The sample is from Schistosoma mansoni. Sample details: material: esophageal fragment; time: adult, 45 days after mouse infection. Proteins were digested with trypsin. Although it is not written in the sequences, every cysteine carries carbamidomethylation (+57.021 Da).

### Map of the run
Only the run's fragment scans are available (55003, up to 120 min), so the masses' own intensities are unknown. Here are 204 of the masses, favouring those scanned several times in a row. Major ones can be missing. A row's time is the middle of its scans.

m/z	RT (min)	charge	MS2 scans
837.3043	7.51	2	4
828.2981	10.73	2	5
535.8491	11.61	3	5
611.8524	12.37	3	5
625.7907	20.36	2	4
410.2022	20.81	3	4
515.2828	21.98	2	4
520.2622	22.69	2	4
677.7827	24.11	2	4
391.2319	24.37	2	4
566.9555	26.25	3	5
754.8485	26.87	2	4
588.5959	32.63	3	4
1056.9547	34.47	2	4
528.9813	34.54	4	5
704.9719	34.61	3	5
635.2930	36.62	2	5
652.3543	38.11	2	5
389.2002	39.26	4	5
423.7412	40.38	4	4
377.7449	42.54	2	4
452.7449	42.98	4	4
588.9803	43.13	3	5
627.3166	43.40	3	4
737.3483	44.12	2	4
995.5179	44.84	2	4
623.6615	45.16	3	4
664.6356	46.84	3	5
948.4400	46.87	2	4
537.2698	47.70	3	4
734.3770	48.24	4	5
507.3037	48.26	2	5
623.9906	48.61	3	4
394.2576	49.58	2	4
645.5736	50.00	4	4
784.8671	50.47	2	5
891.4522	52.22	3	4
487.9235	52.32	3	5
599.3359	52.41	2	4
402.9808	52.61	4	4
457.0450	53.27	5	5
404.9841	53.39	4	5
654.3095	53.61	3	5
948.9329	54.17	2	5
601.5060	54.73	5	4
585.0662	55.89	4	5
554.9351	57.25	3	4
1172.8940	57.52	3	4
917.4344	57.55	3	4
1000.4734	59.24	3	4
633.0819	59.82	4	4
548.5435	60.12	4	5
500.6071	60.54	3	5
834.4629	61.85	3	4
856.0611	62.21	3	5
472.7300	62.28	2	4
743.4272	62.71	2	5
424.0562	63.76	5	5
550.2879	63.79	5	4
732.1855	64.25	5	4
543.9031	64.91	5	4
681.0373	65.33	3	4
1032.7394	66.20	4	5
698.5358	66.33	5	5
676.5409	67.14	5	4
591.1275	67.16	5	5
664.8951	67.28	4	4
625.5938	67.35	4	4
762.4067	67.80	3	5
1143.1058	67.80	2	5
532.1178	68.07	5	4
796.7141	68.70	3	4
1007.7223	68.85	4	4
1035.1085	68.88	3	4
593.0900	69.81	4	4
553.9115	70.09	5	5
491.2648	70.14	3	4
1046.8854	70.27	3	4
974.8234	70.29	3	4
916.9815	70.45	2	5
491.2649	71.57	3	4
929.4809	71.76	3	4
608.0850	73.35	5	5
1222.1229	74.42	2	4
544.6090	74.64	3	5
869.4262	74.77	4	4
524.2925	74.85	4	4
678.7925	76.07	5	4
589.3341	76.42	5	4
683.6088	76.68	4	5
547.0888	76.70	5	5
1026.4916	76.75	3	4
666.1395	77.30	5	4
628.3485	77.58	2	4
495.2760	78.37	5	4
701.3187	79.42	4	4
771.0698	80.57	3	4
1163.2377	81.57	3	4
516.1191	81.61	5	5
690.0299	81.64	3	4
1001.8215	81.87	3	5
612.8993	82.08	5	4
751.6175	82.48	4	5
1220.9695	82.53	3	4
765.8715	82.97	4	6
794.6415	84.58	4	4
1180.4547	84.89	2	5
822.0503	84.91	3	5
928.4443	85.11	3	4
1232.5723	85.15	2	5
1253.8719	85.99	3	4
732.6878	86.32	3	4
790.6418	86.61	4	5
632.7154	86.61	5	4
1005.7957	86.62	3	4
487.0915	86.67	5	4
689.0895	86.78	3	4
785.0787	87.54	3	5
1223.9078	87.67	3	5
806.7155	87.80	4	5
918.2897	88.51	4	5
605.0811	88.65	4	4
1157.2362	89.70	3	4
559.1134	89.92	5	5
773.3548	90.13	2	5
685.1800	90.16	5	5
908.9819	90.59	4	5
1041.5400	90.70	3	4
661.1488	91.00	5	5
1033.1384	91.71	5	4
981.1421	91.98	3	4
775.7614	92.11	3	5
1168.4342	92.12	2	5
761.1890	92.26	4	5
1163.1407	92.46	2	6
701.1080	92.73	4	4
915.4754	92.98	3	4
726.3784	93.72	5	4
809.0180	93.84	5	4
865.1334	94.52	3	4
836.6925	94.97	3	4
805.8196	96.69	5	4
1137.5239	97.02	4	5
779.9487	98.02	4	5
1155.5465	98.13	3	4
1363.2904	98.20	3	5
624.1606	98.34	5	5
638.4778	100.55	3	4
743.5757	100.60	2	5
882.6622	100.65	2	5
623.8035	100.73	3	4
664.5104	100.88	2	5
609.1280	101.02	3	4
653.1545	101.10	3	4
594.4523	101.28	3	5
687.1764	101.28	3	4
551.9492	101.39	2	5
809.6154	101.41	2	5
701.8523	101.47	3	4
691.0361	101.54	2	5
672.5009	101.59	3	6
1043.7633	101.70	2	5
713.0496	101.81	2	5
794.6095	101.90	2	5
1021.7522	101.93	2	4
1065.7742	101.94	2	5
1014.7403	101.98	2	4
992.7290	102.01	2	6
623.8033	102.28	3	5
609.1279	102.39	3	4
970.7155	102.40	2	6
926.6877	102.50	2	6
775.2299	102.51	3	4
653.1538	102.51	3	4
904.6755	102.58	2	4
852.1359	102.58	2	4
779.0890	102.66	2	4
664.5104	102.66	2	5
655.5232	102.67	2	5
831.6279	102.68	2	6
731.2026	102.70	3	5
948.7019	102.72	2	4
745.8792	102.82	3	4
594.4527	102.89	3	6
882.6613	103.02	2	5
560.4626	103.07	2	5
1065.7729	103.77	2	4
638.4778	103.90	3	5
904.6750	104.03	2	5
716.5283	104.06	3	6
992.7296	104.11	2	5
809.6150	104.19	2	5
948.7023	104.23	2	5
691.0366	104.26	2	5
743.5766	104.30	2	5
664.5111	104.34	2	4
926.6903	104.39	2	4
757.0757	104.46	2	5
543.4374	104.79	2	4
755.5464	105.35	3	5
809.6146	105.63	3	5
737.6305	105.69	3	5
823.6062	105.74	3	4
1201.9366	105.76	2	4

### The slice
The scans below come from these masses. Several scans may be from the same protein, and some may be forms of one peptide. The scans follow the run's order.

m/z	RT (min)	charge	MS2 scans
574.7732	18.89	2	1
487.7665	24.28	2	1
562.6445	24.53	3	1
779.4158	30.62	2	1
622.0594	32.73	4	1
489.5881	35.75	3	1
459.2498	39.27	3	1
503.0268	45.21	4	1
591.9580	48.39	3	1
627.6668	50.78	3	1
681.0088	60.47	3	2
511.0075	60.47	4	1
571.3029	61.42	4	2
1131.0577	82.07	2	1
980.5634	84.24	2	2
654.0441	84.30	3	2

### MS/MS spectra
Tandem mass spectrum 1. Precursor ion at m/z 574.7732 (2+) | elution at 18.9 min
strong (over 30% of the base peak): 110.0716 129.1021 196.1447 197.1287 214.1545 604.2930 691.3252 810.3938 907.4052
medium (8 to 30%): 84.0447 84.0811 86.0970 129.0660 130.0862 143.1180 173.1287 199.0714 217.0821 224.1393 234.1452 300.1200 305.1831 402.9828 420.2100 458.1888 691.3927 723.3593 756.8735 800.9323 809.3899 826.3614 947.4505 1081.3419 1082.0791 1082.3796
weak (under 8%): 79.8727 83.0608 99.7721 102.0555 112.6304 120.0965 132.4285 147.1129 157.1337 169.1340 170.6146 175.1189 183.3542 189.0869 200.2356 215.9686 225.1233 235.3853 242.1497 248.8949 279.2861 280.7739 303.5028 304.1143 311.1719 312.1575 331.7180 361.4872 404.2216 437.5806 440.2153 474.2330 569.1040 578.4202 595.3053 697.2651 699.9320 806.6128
Assigned peaks: y1 (147.11), y2 (234.15), y3 (305.18), y4 (420.21), y6 (604.29), y7 (691.33), y9 (907.41), b2 (242.15), y1-H2O (129.10), y1-NH3 (130.09), b2-H2O (224.14), b2-NH3 (225.12), b3-H2O (311.17), b3-NH3 (312.16), b4-H2O (440.22), b8-H2O (826.36), a2 (214.15), internal PSD (300.12), internal SES (304.11), internal PSDAS (458.19), imm(E-H2O) (84.04), imm(K-NH3) (84.08), imm(L/I) (86.10), imm(E) (102.06)
Suggested sequence: QISESPSDASK, probability 99%
From: Dolichyl-diphosphooligosaccharide--protein glycosyltransferase subunit 2 (G4LWX4)

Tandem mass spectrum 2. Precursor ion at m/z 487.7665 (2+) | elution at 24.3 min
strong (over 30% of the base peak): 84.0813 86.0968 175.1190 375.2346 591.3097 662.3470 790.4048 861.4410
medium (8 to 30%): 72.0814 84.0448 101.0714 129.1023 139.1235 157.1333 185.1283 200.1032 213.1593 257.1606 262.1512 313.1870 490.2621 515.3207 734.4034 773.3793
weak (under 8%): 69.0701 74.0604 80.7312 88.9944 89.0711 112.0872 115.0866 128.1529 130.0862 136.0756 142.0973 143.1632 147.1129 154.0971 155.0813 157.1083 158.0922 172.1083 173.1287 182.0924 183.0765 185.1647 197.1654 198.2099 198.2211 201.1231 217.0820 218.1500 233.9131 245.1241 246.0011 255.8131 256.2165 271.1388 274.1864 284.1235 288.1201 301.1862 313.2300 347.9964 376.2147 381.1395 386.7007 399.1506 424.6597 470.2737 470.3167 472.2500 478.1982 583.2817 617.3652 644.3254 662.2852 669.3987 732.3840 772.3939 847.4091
Assigned peaks: y1 (175.12), y2 (262.15), y3 (375.23), y4 (490.26), y5 (591.31), y6 (662.35), y7 (790.40), y8 (861.44), b2 (185.13), b3 (313.19), y1-H2O (157.11), y1-NH3 (158.09), y2-NH3 (245.12), y4-H2O (472.25), y7-H2O (772.39), y7-NH3 (773.38), y7-H2O²⁺ (386.70), a2 (157.13), internal AQ-CO (172.11), internal IS-CO (173.13), internal AQ (200.10), internal IS (201.12), internal TD (217.08), internal AQA (271.14), internal ATD (288.12), imm(T) (74.06), imm(Q-NH3) (84.04), imm(L/I) (86.10), imm(Q) (101.07), imm(R-NH3) (112.09)
Suggested sequence: IAQATDISR, probability 99%
From: Dolichyl-diphosphooligosaccharide--protein glycosyltransferase subunit 2 (G4LWX4)

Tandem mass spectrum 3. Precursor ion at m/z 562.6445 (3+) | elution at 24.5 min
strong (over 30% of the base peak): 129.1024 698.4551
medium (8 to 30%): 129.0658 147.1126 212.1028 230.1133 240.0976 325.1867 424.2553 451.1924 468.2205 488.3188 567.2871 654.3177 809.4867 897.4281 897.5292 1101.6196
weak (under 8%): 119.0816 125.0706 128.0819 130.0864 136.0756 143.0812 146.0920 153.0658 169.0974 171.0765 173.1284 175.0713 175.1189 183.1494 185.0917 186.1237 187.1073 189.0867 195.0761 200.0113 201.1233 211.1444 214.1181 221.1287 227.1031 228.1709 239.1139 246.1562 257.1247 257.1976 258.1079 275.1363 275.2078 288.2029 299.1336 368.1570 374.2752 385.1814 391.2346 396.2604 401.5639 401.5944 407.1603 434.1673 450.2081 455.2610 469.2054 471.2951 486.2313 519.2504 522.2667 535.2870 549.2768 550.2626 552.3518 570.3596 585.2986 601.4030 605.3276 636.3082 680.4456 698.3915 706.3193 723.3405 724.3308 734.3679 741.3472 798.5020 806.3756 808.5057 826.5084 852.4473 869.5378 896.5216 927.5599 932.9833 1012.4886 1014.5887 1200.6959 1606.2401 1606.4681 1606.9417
Assigned peaks: y1 (147.11), y2 (275.21), y3 (374.28), y4 (488.32), y5 (601.40), y6 (698.46), y7 (826.51), y8 (927.56), y9 (1014.59), y10 (1101.62), y11 (1200.70), b2 (257.12), b3 (385.18), b4 (486.23), b5 (585.30), y1-H2O (129.10), y1-NH3 (130.09), y2-H2O (257.20), y4-NH3 (471.30), y7-NH3 (809.49), b2-H2O (239.11), b2-NH3 (240.10), b3-NH3 (368.16), b4-H2O (468.22), b4-NH3 (469.21), b5-H2O (567.29), b6-H2O (654.32), b7-H2O (741.35), internal VS-H2O (169.10), internal ST-H2O (171.08), internal TV-CO (173.13), internal SS (175.07), internal PL-CO (183.15), internal NV-CO (186.12), internal VS (187.11), internal ST (189.09), internal TV (201.12), internal PL (211.14), internal QT-H2O (212.10), internal NV (214.12), internal VK (228.17), internal QT (230.11), internal PLN (325.19), internal PLNV (424.26), internal PLNVK (552.35)
Suggested sequence: QQQTVSSTQPLNVKK, probability 99%
From: Dolichyl-diphosphooligosaccharide--protein glycosyltransferase subunit 2 (G4LWX4)

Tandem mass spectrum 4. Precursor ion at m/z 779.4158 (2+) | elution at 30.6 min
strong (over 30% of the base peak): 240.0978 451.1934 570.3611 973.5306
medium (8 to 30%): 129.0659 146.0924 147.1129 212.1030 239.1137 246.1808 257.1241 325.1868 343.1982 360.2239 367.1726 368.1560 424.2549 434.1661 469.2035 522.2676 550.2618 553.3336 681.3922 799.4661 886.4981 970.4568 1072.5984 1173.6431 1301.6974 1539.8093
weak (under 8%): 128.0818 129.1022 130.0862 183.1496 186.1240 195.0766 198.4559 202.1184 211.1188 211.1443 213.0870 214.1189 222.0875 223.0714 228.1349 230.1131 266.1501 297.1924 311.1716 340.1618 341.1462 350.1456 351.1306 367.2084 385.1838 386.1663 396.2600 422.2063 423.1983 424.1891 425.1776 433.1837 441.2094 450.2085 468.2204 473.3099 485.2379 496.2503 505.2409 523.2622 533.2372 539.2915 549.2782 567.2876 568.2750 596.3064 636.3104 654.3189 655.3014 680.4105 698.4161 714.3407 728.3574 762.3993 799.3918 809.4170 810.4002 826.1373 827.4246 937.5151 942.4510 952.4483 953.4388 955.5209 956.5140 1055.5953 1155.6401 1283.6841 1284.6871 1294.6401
Against scan 3, the neutral mass is about 128.09 Da lighter. The peaks in common include scan 3's b2, b3 and y1. Moved by the same mass: scan 3's y3 to 246.18 (y2 here), y4 to 360.22 (y3 here), y5 to 473.31 (y4 here), y6 to 570.36 (y5 here), y7 to 698.42 (y6 here).
Assigned peaks: y1 (147.11), y2 (246.18), y3 (360.22), y4 (473.31), y5 (570.36), y6 (698.42), y7 (799.47), y8 (886.50), y9 (973.53), y10 (1072.60), y11 (1173.64), y12 (1301.70), b2 (257.12), b3 (385.18), y1-H2O (129.10), y1-NH3 (130.09), y3-NH3 (343.20), y5-NH3 (553.33), y6-NH3 (681.39), y9-H2O (955.52), y11-H2O (1155.64), y12-H2O (1283.68), y12-NH3 (1284.69), b2-H2O (239.11), b2-NH3 (240.10), b3-H2O (367.17), b3-NH3 (368.16), b4-H2O (468.22), b4-NH3 (469.20), b5-H2O (567.29), b5-NH3 (568.28), b6-H2O (654.32), b6-NH3 (655.30), b9-H2O (970.46), b12-H2O (1294.64), internal PL-CO (183.15), internal NV-CO (186.12), internal QT-CO (202.12), internal PL (211.14), internal QT-H2O (212.10), internal NV (214.12), internal LN (228.13), internal QT (230.11), internal PLN (325.19), internal PLNV (424.25)
Suggested sequence: QQQTVSSTQPLNVK, probability 99%
From: Dolichyl-diphosphooligosaccharide--protein glycosyltransferase subunit 2 (G4LWX4)

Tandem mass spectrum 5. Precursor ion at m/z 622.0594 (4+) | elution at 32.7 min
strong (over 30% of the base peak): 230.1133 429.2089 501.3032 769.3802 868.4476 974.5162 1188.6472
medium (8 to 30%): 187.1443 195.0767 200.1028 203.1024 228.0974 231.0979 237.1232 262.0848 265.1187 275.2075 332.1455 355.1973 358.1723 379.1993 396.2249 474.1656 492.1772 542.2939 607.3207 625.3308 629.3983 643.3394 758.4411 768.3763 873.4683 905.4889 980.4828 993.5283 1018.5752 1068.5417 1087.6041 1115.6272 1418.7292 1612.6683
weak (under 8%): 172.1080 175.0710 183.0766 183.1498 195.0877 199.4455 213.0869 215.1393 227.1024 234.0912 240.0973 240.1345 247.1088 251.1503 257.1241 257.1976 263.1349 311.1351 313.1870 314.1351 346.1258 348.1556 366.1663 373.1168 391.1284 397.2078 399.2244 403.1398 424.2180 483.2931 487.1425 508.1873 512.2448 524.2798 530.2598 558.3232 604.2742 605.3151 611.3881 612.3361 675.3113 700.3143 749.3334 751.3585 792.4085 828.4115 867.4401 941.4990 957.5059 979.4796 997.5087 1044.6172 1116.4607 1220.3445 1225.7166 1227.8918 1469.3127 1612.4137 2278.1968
Assigned peaks: y2 (275.21), y4 (501.30), y5 (629.40), y6 (758.44), y7 (873.47), y8 (974.52), y9 (1087.60), y10 (1188.65), y12 (1418.73), b2 (230.11), b3 (358.17), b4 (429.21), b5 (542.29), b6 (643.34), y2-H2O (257.20), y4-H2O (483.29), y5-H2O (611.39), b2-NH3 (213.09), b5-H2O (524.28), b6-H2O (625.33), internal QA-CO (172.11), internal IT-CO (187.14), internal QA (200.10), internal TE-CO (203.10), internal IT (215.14), internal PE (227.10), internal TE (231.10), internal TC-CO (234.09), internal TY-CO (237.12), internal TY-H2O (247.11), internal QQ (257.12), internal TC (262.08), internal TY (265.12), internal QAI (313.19), internal TET-H2O (314.14), internal TET (332.15), internal TDE (346.13), internal TYT-H2O (348.16), internal EKP (355.20), internal TYT (366.17), internal CTE-H2O (373.12), internal CTE (391.13), internal TCTE (492.18)
Suggested sequence: TQQAITYTCTETITDEKPEKK, probability 99%
From: Dolichyl-diphosphooligosaccharide--protein glycosyltransferase subunit 2 (G4LWX4)

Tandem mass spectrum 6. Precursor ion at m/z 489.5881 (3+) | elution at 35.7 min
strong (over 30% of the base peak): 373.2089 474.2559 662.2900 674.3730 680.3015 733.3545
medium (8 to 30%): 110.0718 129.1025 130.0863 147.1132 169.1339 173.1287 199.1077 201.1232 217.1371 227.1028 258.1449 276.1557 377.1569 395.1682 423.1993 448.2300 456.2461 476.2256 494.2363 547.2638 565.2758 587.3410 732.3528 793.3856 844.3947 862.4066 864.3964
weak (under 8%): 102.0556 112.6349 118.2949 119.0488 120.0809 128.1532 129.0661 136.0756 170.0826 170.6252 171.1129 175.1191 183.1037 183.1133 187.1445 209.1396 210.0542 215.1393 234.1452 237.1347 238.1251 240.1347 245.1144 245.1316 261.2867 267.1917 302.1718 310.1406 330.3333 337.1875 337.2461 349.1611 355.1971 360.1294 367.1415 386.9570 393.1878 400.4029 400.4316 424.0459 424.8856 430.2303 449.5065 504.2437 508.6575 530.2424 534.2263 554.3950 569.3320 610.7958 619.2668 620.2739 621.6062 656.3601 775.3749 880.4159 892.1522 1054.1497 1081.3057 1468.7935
Assigned peaks: y1 (147.11), y2 (276.16), y3 (373.21), y4 (474.26), y5 (587.34), y6 (674.37), b3 (395.17), b4 (494.24), b5 (565.28), b6 (680.30), b7 (793.39), b8 (880.42), y1-H2O (129.10), y1-NH3 (130.09), y2-H2O (258.14), y3-H2O (355.20), y4-H2O (456.25), y5-H2O (569.33), y6-H2O (656.36), b3-H2O (377.16), b4-H2O (476.23), b5-H2O (547.26), b6-H2O (662.29), b7-H2O (775.37), b8-H2O (862.41), a1 (102.06), internal VA (171.11), internal IS-CO (173.13), internal IS-H2O (183.11), internal LT-CO (187.14), internal TP (199.11), internal IS (201.12), internal HV-CO (209.14), internal LT (215.14), internal PE (227.10), internal HV (237.13), internal SLT (302.17), internal HVAD (423.20), imm(H) (110.07)
Suggested sequence: EQHVADISLTPEK, probability 99%
From: Dolichyl-diphosphooligosaccharide--protein glycosyltransferase subunit 2 (G4LWX4)

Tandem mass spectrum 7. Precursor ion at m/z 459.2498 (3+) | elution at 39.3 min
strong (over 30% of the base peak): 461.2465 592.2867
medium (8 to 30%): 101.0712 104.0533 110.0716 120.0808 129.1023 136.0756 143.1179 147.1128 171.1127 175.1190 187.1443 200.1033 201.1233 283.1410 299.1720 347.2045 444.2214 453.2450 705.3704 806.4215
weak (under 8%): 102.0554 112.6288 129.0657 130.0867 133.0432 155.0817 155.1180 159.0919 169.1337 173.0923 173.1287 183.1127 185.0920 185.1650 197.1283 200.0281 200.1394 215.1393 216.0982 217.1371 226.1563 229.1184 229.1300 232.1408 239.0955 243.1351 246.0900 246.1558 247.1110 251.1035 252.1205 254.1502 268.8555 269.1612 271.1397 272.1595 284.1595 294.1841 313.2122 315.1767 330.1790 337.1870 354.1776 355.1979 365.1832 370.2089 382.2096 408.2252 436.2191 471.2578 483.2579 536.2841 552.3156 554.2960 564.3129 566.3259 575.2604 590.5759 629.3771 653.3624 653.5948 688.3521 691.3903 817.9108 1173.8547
Assigned peaks: y1 (175.12), y2 (246.16), y3 (347.20), y4 (461.25), y5 (592.29), y6 (705.37), y7 (806.42), y8²⁺ (453.25), b2 (171.11), b3 (299.17), b4 (370.21), b5 (471.26), y2-NH3 (229.13), y3-NH3 (330.18), y4-NH3 (444.22), y5-NH3 (575.26), b6-H2O (552.32), b7-H2O (653.36), a2 (143.12), internal AT-H2O (155.08), internal AT (173.09), internal TV-CO (173.13), internal TV-H2O (183.11), internal TI-CO (187.14), internal TI-H2O (197.13), internal AQ (200.10), internal TV (201.12), internal TI (215.14), internal NT (216.10), internal MN (246.09), internal ATV-H2O (254.15), internal AQA (271.14), internal ATV (272.16), imm(Q) (101.07), imm(M) (104.05)
Suggested sequence: VAQATVTIMNTAR, probability 99%
From: Dolichyl-diphosphooligosaccharide--protein glycosyltransferase subunit 2 (G4LWX4)

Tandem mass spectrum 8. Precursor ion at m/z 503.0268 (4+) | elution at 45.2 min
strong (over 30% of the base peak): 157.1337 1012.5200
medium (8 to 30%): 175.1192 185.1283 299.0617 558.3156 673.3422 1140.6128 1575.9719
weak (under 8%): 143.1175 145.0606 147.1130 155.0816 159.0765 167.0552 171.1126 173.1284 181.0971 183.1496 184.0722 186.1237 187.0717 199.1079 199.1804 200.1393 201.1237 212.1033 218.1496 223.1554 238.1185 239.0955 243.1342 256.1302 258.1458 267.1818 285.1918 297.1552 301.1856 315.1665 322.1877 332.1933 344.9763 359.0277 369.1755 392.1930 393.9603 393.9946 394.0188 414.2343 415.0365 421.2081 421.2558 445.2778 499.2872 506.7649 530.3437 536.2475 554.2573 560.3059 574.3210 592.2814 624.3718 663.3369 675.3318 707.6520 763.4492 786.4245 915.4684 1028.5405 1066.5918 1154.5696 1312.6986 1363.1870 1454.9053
Assigned peaks: y1 (175.12), y2 (322.19), y3 (421.26), y4 (558.32), y5 (673.34), y6 (786.42), y7 (915.47), y8 (1012.52), y8²⁺ (506.76), y9 (1140.61), y11 (1312.70), b2 (185.13), b6 (499.29), a2 (157.13), internal IG-CO (143.12), internal GS (145.06), internal GP (155.08), internal IG (171.11), internal PT-H2O (181.10), internal PT (199.11), internal AK (200.14), internal GPT-H2O (238.12), internal EI (243.13), internal GPT (256.13), internal IGS (258.15), internal TAK (301.19), internal IGSG (315.17)
Suggested sequence: AIIGSGPTTAKPEIDHVFR, probability 99%
From: Dolichyl-diphosphooligosaccharide--protein glycosyltransferase subunit 2 (G4LWX4)

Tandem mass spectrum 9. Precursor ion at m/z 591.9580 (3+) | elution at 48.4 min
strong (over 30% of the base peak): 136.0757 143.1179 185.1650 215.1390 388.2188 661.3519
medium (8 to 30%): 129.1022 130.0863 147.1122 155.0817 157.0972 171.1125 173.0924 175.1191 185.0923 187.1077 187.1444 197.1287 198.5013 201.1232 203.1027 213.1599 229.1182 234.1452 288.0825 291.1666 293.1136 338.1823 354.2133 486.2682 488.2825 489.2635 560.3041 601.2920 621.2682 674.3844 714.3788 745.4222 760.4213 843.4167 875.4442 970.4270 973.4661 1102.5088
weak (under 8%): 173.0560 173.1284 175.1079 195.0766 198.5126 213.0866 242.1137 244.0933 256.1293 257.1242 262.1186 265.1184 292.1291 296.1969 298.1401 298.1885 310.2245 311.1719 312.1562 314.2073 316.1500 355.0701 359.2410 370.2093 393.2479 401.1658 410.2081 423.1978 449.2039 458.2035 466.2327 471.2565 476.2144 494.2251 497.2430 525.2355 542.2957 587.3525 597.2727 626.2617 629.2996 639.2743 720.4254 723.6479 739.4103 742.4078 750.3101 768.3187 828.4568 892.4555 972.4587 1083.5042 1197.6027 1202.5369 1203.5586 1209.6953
Assigned peaks: y1 (147.11), y2 (234.15), y3 (291.17), y4 (388.22), y5 (489.26), y6 (560.30), y7 (661.35), y8 (760.42), y9 (875.44), b2 (203.10), b5 (494.23), y1-H2O (129.10), y1-NH3 (130.09), y4-H2O (370.21), y5-H2O (471.26), y6-H2O (542.30), y8-H2O (742.41), b2-H2O (185.09), b3-H2O (256.13), b5-H2O (476.21), b6-H2O (639.27), b7-H2O (768.32), a2 (175.11), a5 (466.23), internal PGS (242.11), internal AGY (292.13), internal DVT-H2O (298.14), internal DVT (316.15), imm(Y) (136.08)
Suggested sequence: TTAGYYELDVTATPGSK, probability 99%
From: Dolichyl-diphosphooligosaccharide--protein glycosyltransferase subunit 2 (G4LWX4)

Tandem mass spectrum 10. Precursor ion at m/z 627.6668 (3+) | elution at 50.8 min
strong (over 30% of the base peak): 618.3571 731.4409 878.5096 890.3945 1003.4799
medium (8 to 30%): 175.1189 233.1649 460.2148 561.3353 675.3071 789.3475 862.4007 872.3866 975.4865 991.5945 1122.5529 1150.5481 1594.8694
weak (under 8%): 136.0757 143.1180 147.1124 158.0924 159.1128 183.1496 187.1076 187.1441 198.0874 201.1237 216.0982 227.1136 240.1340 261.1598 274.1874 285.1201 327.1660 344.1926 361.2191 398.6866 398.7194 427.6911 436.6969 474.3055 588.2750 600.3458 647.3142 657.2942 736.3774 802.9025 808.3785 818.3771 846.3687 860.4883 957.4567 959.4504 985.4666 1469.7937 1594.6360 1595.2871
Assigned peaks: y1 (175.12), y2 (274.19), y3 (361.22), y4 (474.31), y5 (561.34), y6 (618.36), y7 (731.44), y8 (878.51), y9 (991.59), b4 (460.21), b5 (588.28), b6 (675.31), b7 (789.35), b8 (890.39), b9 (1003.48), b10 (1150.55), y1-NH3 (158.09), y3-NH3 (344.19), y6-H2O (600.35), b2-NH3 (227.11), b6-H2O (657.29), b8-H2O (872.39), b8-H2O²⁺ (436.70), b9-H2O (985.47), a6 (647.31), a8 (862.40), a9 (975.49), a10 (1122.55), internal SV-CO (159.11), internal SV (187.11), internal QS-H2O (198.09), internal SI (201.12), internal QS (216.10), internal LF-CO (233.16), internal LF (261.16)
Suggested sequence: SRTDQSNTLFIGSISVR, probability 99%
From: Dolichyl-diphosphooligosaccharide--protein glycosyltransferase subunit 2 (G4LWX4)

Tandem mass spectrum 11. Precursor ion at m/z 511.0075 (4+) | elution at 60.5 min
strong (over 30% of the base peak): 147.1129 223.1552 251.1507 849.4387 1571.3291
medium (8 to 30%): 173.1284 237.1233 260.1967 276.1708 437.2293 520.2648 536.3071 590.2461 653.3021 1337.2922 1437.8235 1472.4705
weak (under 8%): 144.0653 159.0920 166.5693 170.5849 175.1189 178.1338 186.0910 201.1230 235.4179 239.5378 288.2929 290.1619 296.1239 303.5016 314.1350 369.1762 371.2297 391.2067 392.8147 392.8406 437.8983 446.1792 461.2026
Assigned peaks: y1 (147.11), y2 (260.20), y4 (536.31), y7 (849.44), b2 (251.15), b3 (437.23), b5 (653.30), y3-H2O (371.23), b4-H2O (520.26), a2 (223.16), internal FK (276.17), internal PSE-H2O (296.12), internal PSE (314.14), internal PSEF (461.20), internal PSEFE (590.25), imm(W) (159.09)
Suggested sequence: HIWTDTYFKPSEFEIK, probability 90%
From: Dolichyl-diphosphooligosaccharide--protein glycosyltransferase subunit 2 (G4LWX4)

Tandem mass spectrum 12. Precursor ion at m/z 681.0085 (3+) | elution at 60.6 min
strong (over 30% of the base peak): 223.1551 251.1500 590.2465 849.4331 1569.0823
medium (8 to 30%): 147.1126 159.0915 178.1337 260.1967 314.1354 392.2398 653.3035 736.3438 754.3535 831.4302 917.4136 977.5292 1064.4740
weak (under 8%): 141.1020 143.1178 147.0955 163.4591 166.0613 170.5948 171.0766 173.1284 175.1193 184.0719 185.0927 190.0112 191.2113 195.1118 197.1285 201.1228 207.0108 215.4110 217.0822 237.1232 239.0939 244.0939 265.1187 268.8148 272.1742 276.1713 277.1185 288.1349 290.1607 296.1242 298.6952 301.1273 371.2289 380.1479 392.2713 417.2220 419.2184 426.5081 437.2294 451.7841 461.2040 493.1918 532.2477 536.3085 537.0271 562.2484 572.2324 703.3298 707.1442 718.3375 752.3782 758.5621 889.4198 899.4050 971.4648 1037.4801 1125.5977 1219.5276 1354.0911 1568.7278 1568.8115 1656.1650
The same neutral mass as scan 11, at another charge and at about the same time. Shared peaks include that scan's b2, b3, b5, y1, y2, y4 and y7.
Assigned peaks: y1 (147.11), y2 (260.20), y4 (536.31), y6 (752.38), y7 (849.43), y8 (977.53), b2 (251.15), b3 (437.23), b5 (653.30), b6 (754.35), b7 (917.41), b8 (1064.47), y3-H2O (371.23), y7-H2O (831.43), b3-H2O (419.22), b6-H2O (736.34), b7-H2O (899.41), a2 (223.16), a7 (889.42), internal PS (185.09), internal TD (217.08), internal TY-CO (237.12), internal TY (265.12), internal FK (276.17), internal EF (277.12), internal WT (288.13), internal PSE-H2O (296.12), internal PSE (314.14), internal DTY (380.15), internal PSEF (461.20), internal SEFE (493.19), internal PSEFE (590.25), internal PSEFEI (703.33), imm(W) (159.09)
Suggested sequence: HIWTDTYFKPSEFEIK, probability 99%
From: Dolichyl-diphosphooligosaccharide--protein glycosyltransferase subunit 2 (G4LWX4)

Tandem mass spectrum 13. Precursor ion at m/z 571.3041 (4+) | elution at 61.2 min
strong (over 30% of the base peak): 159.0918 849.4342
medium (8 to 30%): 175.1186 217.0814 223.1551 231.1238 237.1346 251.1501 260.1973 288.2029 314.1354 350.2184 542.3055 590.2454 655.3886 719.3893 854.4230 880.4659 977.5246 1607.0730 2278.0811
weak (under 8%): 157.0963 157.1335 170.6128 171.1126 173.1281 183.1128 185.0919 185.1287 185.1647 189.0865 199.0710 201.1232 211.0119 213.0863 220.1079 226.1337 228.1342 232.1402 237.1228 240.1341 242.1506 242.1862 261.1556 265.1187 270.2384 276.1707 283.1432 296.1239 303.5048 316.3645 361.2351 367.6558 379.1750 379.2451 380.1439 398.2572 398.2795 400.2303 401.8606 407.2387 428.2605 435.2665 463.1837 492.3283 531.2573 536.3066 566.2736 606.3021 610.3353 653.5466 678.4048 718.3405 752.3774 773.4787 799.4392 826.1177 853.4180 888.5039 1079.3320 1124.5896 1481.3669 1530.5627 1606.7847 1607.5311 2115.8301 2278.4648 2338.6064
Against scan 12, the neutral mass is about 241.18 Da heavier. Recurring here: scan 12's y2, y4, y6, y7 and y8. Shifted by that mass: scan 12's b2 to 492.33 (b4 here), b3 to 678.40 (b5 here).
Assigned peaks: y2 (260.20), y4 (536.31), y6 (752.38), y7 (849.43), y8 (977.52), y9 (1124.59), b2 (242.19), b3 (379.25), b4 (492.33), b5 (678.40), b3-H2O (361.24), internal PSE-H2O (296.12), internal PSE (314.14), internal DTY (380.14), internal PSEFE (590.25), imm(W) (159.09)
Suggested sequence: LKHIWTDTYFKPSEFEIK, probability 99%
From: Dolichyl-diphosphooligosaccharide--protein glycosyltransferase subunit 2 (G4LWX4)
Probably mixed in: VHLPYVNGILNLM(ox)GR [z=3] - y1 (175.12), y2 (232.14), b2 (237.13), b3 (350.22), y3 (379.18), y5 (606.30), b5 (610.34), y6 (719.39), b8 (880.47)

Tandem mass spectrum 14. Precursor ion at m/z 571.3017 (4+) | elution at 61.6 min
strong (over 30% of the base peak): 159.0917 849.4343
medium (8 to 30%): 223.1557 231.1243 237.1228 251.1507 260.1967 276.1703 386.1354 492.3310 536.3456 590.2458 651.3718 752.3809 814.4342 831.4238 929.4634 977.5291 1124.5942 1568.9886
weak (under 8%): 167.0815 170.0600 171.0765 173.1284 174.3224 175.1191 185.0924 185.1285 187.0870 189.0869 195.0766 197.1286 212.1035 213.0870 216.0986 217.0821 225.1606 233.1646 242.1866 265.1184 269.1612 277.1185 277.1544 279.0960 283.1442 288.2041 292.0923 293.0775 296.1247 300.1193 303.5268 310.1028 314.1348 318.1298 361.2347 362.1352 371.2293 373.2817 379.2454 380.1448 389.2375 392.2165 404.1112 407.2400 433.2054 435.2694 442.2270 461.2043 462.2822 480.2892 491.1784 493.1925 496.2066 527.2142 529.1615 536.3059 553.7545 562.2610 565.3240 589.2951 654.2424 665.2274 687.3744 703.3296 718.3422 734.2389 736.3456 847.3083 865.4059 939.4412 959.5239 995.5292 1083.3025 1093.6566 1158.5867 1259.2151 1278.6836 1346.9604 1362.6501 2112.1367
Same precursor as scan 13 and at about the same time. The peaks in common include that scan's b3, b4, y2, y4, y6, y7, y8 and y9.
Assigned peaks: y2 (260.20), y3 (389.24), y4 (536.31), y6 (752.38), y7 (849.43), y8 (977.53), y9 (1124.59), b2 (242.19), b3 (379.25), b4 (492.33), b8 (995.53), b9 (1158.59), y3-H2O (371.23), y7-H2O (831.42), y8-H2O (959.52), b2-NH3 (225.16), b3-H2O (361.23), internal PS-H2O (167.08), internal PS (185.09), internal TD-CO (189.09), internal TD (217.08), internal HI-CO (223.16), internal TY-CO (237.12), internal HI (251.15), internal TY (265.12), internal FK (276.17), internal EF (277.12), internal PSE-H2O (296.12), internal TDT-H2O (300.12), internal PSE (314.13), internal TDT (318.13), internal DTY-H2O (362.14), internal DTY (380.14), internal KPSE (442.23), internal PSEF (461.20), internal SEFE (493.19), internal DTYF (527.21), internal KHIW (565.32), internal PSEFE (590.25), internal PSEFEI (703.33), imm(W) (159.09)
Suggested sequence: LKHIWTDTYFKPSEFEIK, probability 99%
From: Dolichyl-diphosphooligosaccharide--protein glycosyltransferase subunit 2 (G4LWX4)

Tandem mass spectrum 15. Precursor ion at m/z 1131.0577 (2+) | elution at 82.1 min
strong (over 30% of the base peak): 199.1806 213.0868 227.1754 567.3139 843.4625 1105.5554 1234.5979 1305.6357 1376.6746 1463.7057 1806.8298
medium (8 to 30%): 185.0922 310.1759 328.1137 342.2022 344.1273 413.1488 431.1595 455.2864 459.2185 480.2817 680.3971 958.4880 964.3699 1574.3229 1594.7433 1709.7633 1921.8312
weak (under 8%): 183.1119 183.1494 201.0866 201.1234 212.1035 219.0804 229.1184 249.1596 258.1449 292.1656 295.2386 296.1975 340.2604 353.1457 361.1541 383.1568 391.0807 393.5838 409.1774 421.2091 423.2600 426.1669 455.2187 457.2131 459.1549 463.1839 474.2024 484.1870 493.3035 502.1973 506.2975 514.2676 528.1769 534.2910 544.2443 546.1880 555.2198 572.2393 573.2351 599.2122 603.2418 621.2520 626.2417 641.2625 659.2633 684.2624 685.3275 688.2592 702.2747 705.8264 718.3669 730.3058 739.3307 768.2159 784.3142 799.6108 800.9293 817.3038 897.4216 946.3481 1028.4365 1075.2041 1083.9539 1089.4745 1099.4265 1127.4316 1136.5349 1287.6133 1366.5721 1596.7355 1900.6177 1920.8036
Assigned peaks: y2 (310.18), y3 (423.26), y4 (480.28), y5 (567.31), y6 (680.40), y7 (843.46), y8 (958.49), y9 (1105.56), y10 (1234.60), y11 (1305.64), y12 (1376.67), y13 (1463.71), y14 (1594.74), y15 (1709.76), y16 (1806.83), b2 (227.18), b3 (340.26), b4 (455.29), y2-H2O (292.17), a2 (199.18), internal LS-H2O (183.11), internal DP-CO (185.09), internal AE (201.09), internal LS (201.12), internal DP (213.09), internal MS (219.08), internal LD (229.12), internal LSG (258.14), internal DPD (328.11), internal LLD (342.20), internal PDM (344.13), internal MSAA (361.15), internal YLSG (421.21), internal FDY (426.17), internal PDMS (431.16), internal DPDM (459.15), internal AEFD (463.18), internal PDMSA (502.20), internal PDMSAA (573.24)
Suggested sequence: LLLDPDMSAAEFDYLSGIYK, probability 99%
From: Dolichyl-diphosphooligosaccharide--protein glycosyltransferase subunit 2 (G4LWX4)

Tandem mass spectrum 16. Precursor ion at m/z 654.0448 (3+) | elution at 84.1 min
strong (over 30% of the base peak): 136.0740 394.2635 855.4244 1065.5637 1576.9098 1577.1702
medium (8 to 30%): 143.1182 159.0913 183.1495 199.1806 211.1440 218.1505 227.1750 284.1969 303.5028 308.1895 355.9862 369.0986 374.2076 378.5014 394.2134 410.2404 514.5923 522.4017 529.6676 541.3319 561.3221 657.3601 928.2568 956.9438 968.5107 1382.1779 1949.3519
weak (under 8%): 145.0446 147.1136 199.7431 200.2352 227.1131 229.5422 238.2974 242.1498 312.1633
Assigned peaks: y1 (147.11), y2 (218.15), y5 (561.32), y7 (855.42), y8 (968.51), y9 (1065.56), b2 (227.18), b3 (284.20), a2 (199.18), internal GIA (242.15), internal PLY (374.21), imm(Y) (136.07)
Suggested sequence: LLGIASVQIPLYMITEAK, probability 90%
From: Dolichyl-diphosphooligosaccharide--protein glycosyltransferase subunit 2 (G4LWX4)

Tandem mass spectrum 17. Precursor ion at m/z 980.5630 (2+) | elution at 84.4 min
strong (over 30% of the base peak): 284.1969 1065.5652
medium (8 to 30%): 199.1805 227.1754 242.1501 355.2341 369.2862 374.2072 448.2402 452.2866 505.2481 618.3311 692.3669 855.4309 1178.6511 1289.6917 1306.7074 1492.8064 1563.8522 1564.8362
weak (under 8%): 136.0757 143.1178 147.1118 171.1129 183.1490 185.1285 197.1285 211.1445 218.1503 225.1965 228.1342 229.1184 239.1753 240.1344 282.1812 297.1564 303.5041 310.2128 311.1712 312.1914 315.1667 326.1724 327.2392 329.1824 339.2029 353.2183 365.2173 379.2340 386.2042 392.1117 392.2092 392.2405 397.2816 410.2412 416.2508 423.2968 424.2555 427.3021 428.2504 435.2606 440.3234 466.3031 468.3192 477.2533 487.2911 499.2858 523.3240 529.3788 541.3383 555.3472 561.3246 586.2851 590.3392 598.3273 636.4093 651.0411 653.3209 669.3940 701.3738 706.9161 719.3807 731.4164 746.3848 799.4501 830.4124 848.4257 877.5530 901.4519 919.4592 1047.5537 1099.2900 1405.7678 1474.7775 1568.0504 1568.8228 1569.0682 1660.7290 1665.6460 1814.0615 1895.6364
The same neutral mass as scan 16, at another charge and at about the same time. Recurring here: scan 16's b2, b3, y1, y2, y5, y7 and y9.
Assigned peaks: y1 (147.11), y2 (218.15), y4 (448.24), y5 (561.32), y6 (692.37), y7 (855.43), y9 (1065.57), y10 (1178.65), y11 (1306.71), y12 (1405.77), y13 (1492.81), y14 (1563.85), b2 (227.18), b3 (284.20), b4 (397.28), b5 (468.32), b6 (555.35), y3-H2O (329.18), y9-H2O (1047.55), y11-NH3 (1289.69), b7-H2O (636.41), b9-H2O (877.55), a2 (199.18), a4 (369.29), a5 (440.32), internal LG-CO (143.12), internal LG (171.11), internal IP-CO (183.15), internal IA (185.13), internal IP (211.14), internal VQ (228.13), internal QI (242.15), internal SVQ-H2O (297.16), internal SVQ (315.17), internal QIP (339.20), internal LGIA (355.23), internal PLY (374.21), internal ASVQ (386.20), internal SVQI (428.25), internal QIPL (452.29), internal IPLY (487.29), internal PLYM (505.25), internal PLYMI (618.33), internal PLYMIT (719.38), imm(Y) (136.08)
Suggested sequence: LLGIASVQIPLYMITEAK, probability 99%
From: Dolichyl-diphosphooligosaccharide--protein glycosyltransferase subunit 2 (G4LWX4)

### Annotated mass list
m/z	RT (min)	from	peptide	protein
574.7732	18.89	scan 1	QISESPSDASK	Dolichyl-diphosphooligosaccharide--protein glycosyltransferase subunit 2 (G4LWX4)
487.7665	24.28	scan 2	IAQATDISR	Dolichyl-diphosphooligosaccharide--protein glycosyltransferase subunit 2 (G4LWX4)
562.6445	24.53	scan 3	QQQTVSSTQPLNVKK	Dolichyl-diphosphooligosaccharide--protein glycosyltransferase subunit 2 (G4LWX4)
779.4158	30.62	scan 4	QQQTVSSTQPLNVK	Dolichyl-diphosphooligosaccharide--protein glycosyltransferase subunit 2 (G4LWX4)
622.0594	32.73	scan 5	TQQAITYTCTETITDEKPEKK	Dolichyl-diphosphooligosaccharide--protein glycosyltransferase subunit 2 (G4LWX4)
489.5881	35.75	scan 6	EQHVADISLTPEK	Dolichyl-diphosphooligosaccharide--protein glycosyltransferase subunit 2 (G4LWX4)
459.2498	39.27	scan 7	VAQATVTIMNTAR	Dolichyl-diphosphooligosaccharide--protein glycosyltransferase subunit 2 (G4LWX4)
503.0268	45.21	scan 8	AIIGSGPTTAKPEIDHVFR	Dolichyl-diphosphooligosaccharide--protein glycosyltransferase subunit 2 (G4LWX4)
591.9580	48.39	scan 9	TTAGYYELDVTATPGSK	Dolichyl-diphosphooligosaccharide--protein glycosyltransferase subunit 2 (G4LWX4)
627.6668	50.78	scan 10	SRTDQSNTLFIGSISVR	Dolichyl-diphosphooligosaccharide--protein glycosyltransferase subunit 2 (G4LWX4)
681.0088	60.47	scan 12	HIWTDTYFKPSEFEIK	Dolichyl-diphosphooligosaccharide--protein glycosyltransferase subunit 2 (G4LWX4)
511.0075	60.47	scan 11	HIWTDTYFKPSEFEIK	Dolichyl-diphosphooligosaccharide--protein glycosyltransferase subunit 2 (G4LWX4)
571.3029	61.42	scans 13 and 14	LKHIWTDTYFKPSEFEIK	Dolichyl-diphosphooligosaccharide--protein glycosyltransferase subunit 2 (G4LWX4)
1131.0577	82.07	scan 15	LLLDPDMSAAEFDYLSGIYK	Dolichyl-diphosphooligosaccharide--protein glycosyltransferase subunit 2 (G4LWX4)
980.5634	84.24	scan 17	LLGIASVQIPLYMITEAK	Dolichyl-diphosphooligosaccharide--protein glycosyltransferase subunit 2 (G4LWX4)
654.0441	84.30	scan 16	LLGIASVQIPLYMITEAK	Dolichyl-diphosphooligosaccharide--protein glycosyltransferase subunit 2 (G4LWX4)

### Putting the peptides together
- Scans 1, 2, 3, 4, 5, 6, 7, 8, 9, 10, 11, 12, 13, 14, 15, 16 and 17: 14 peptides of Dolichyl-diphosphooligosaccharide--protein glycosyltransferase subunit 2 (G4LWX4). These scans cover residues 19-35, 47-57, 311-328, 372-388, 396-439, 486-506, 510-529, 566-574, 591-609 and 707-721 of its 721 residues.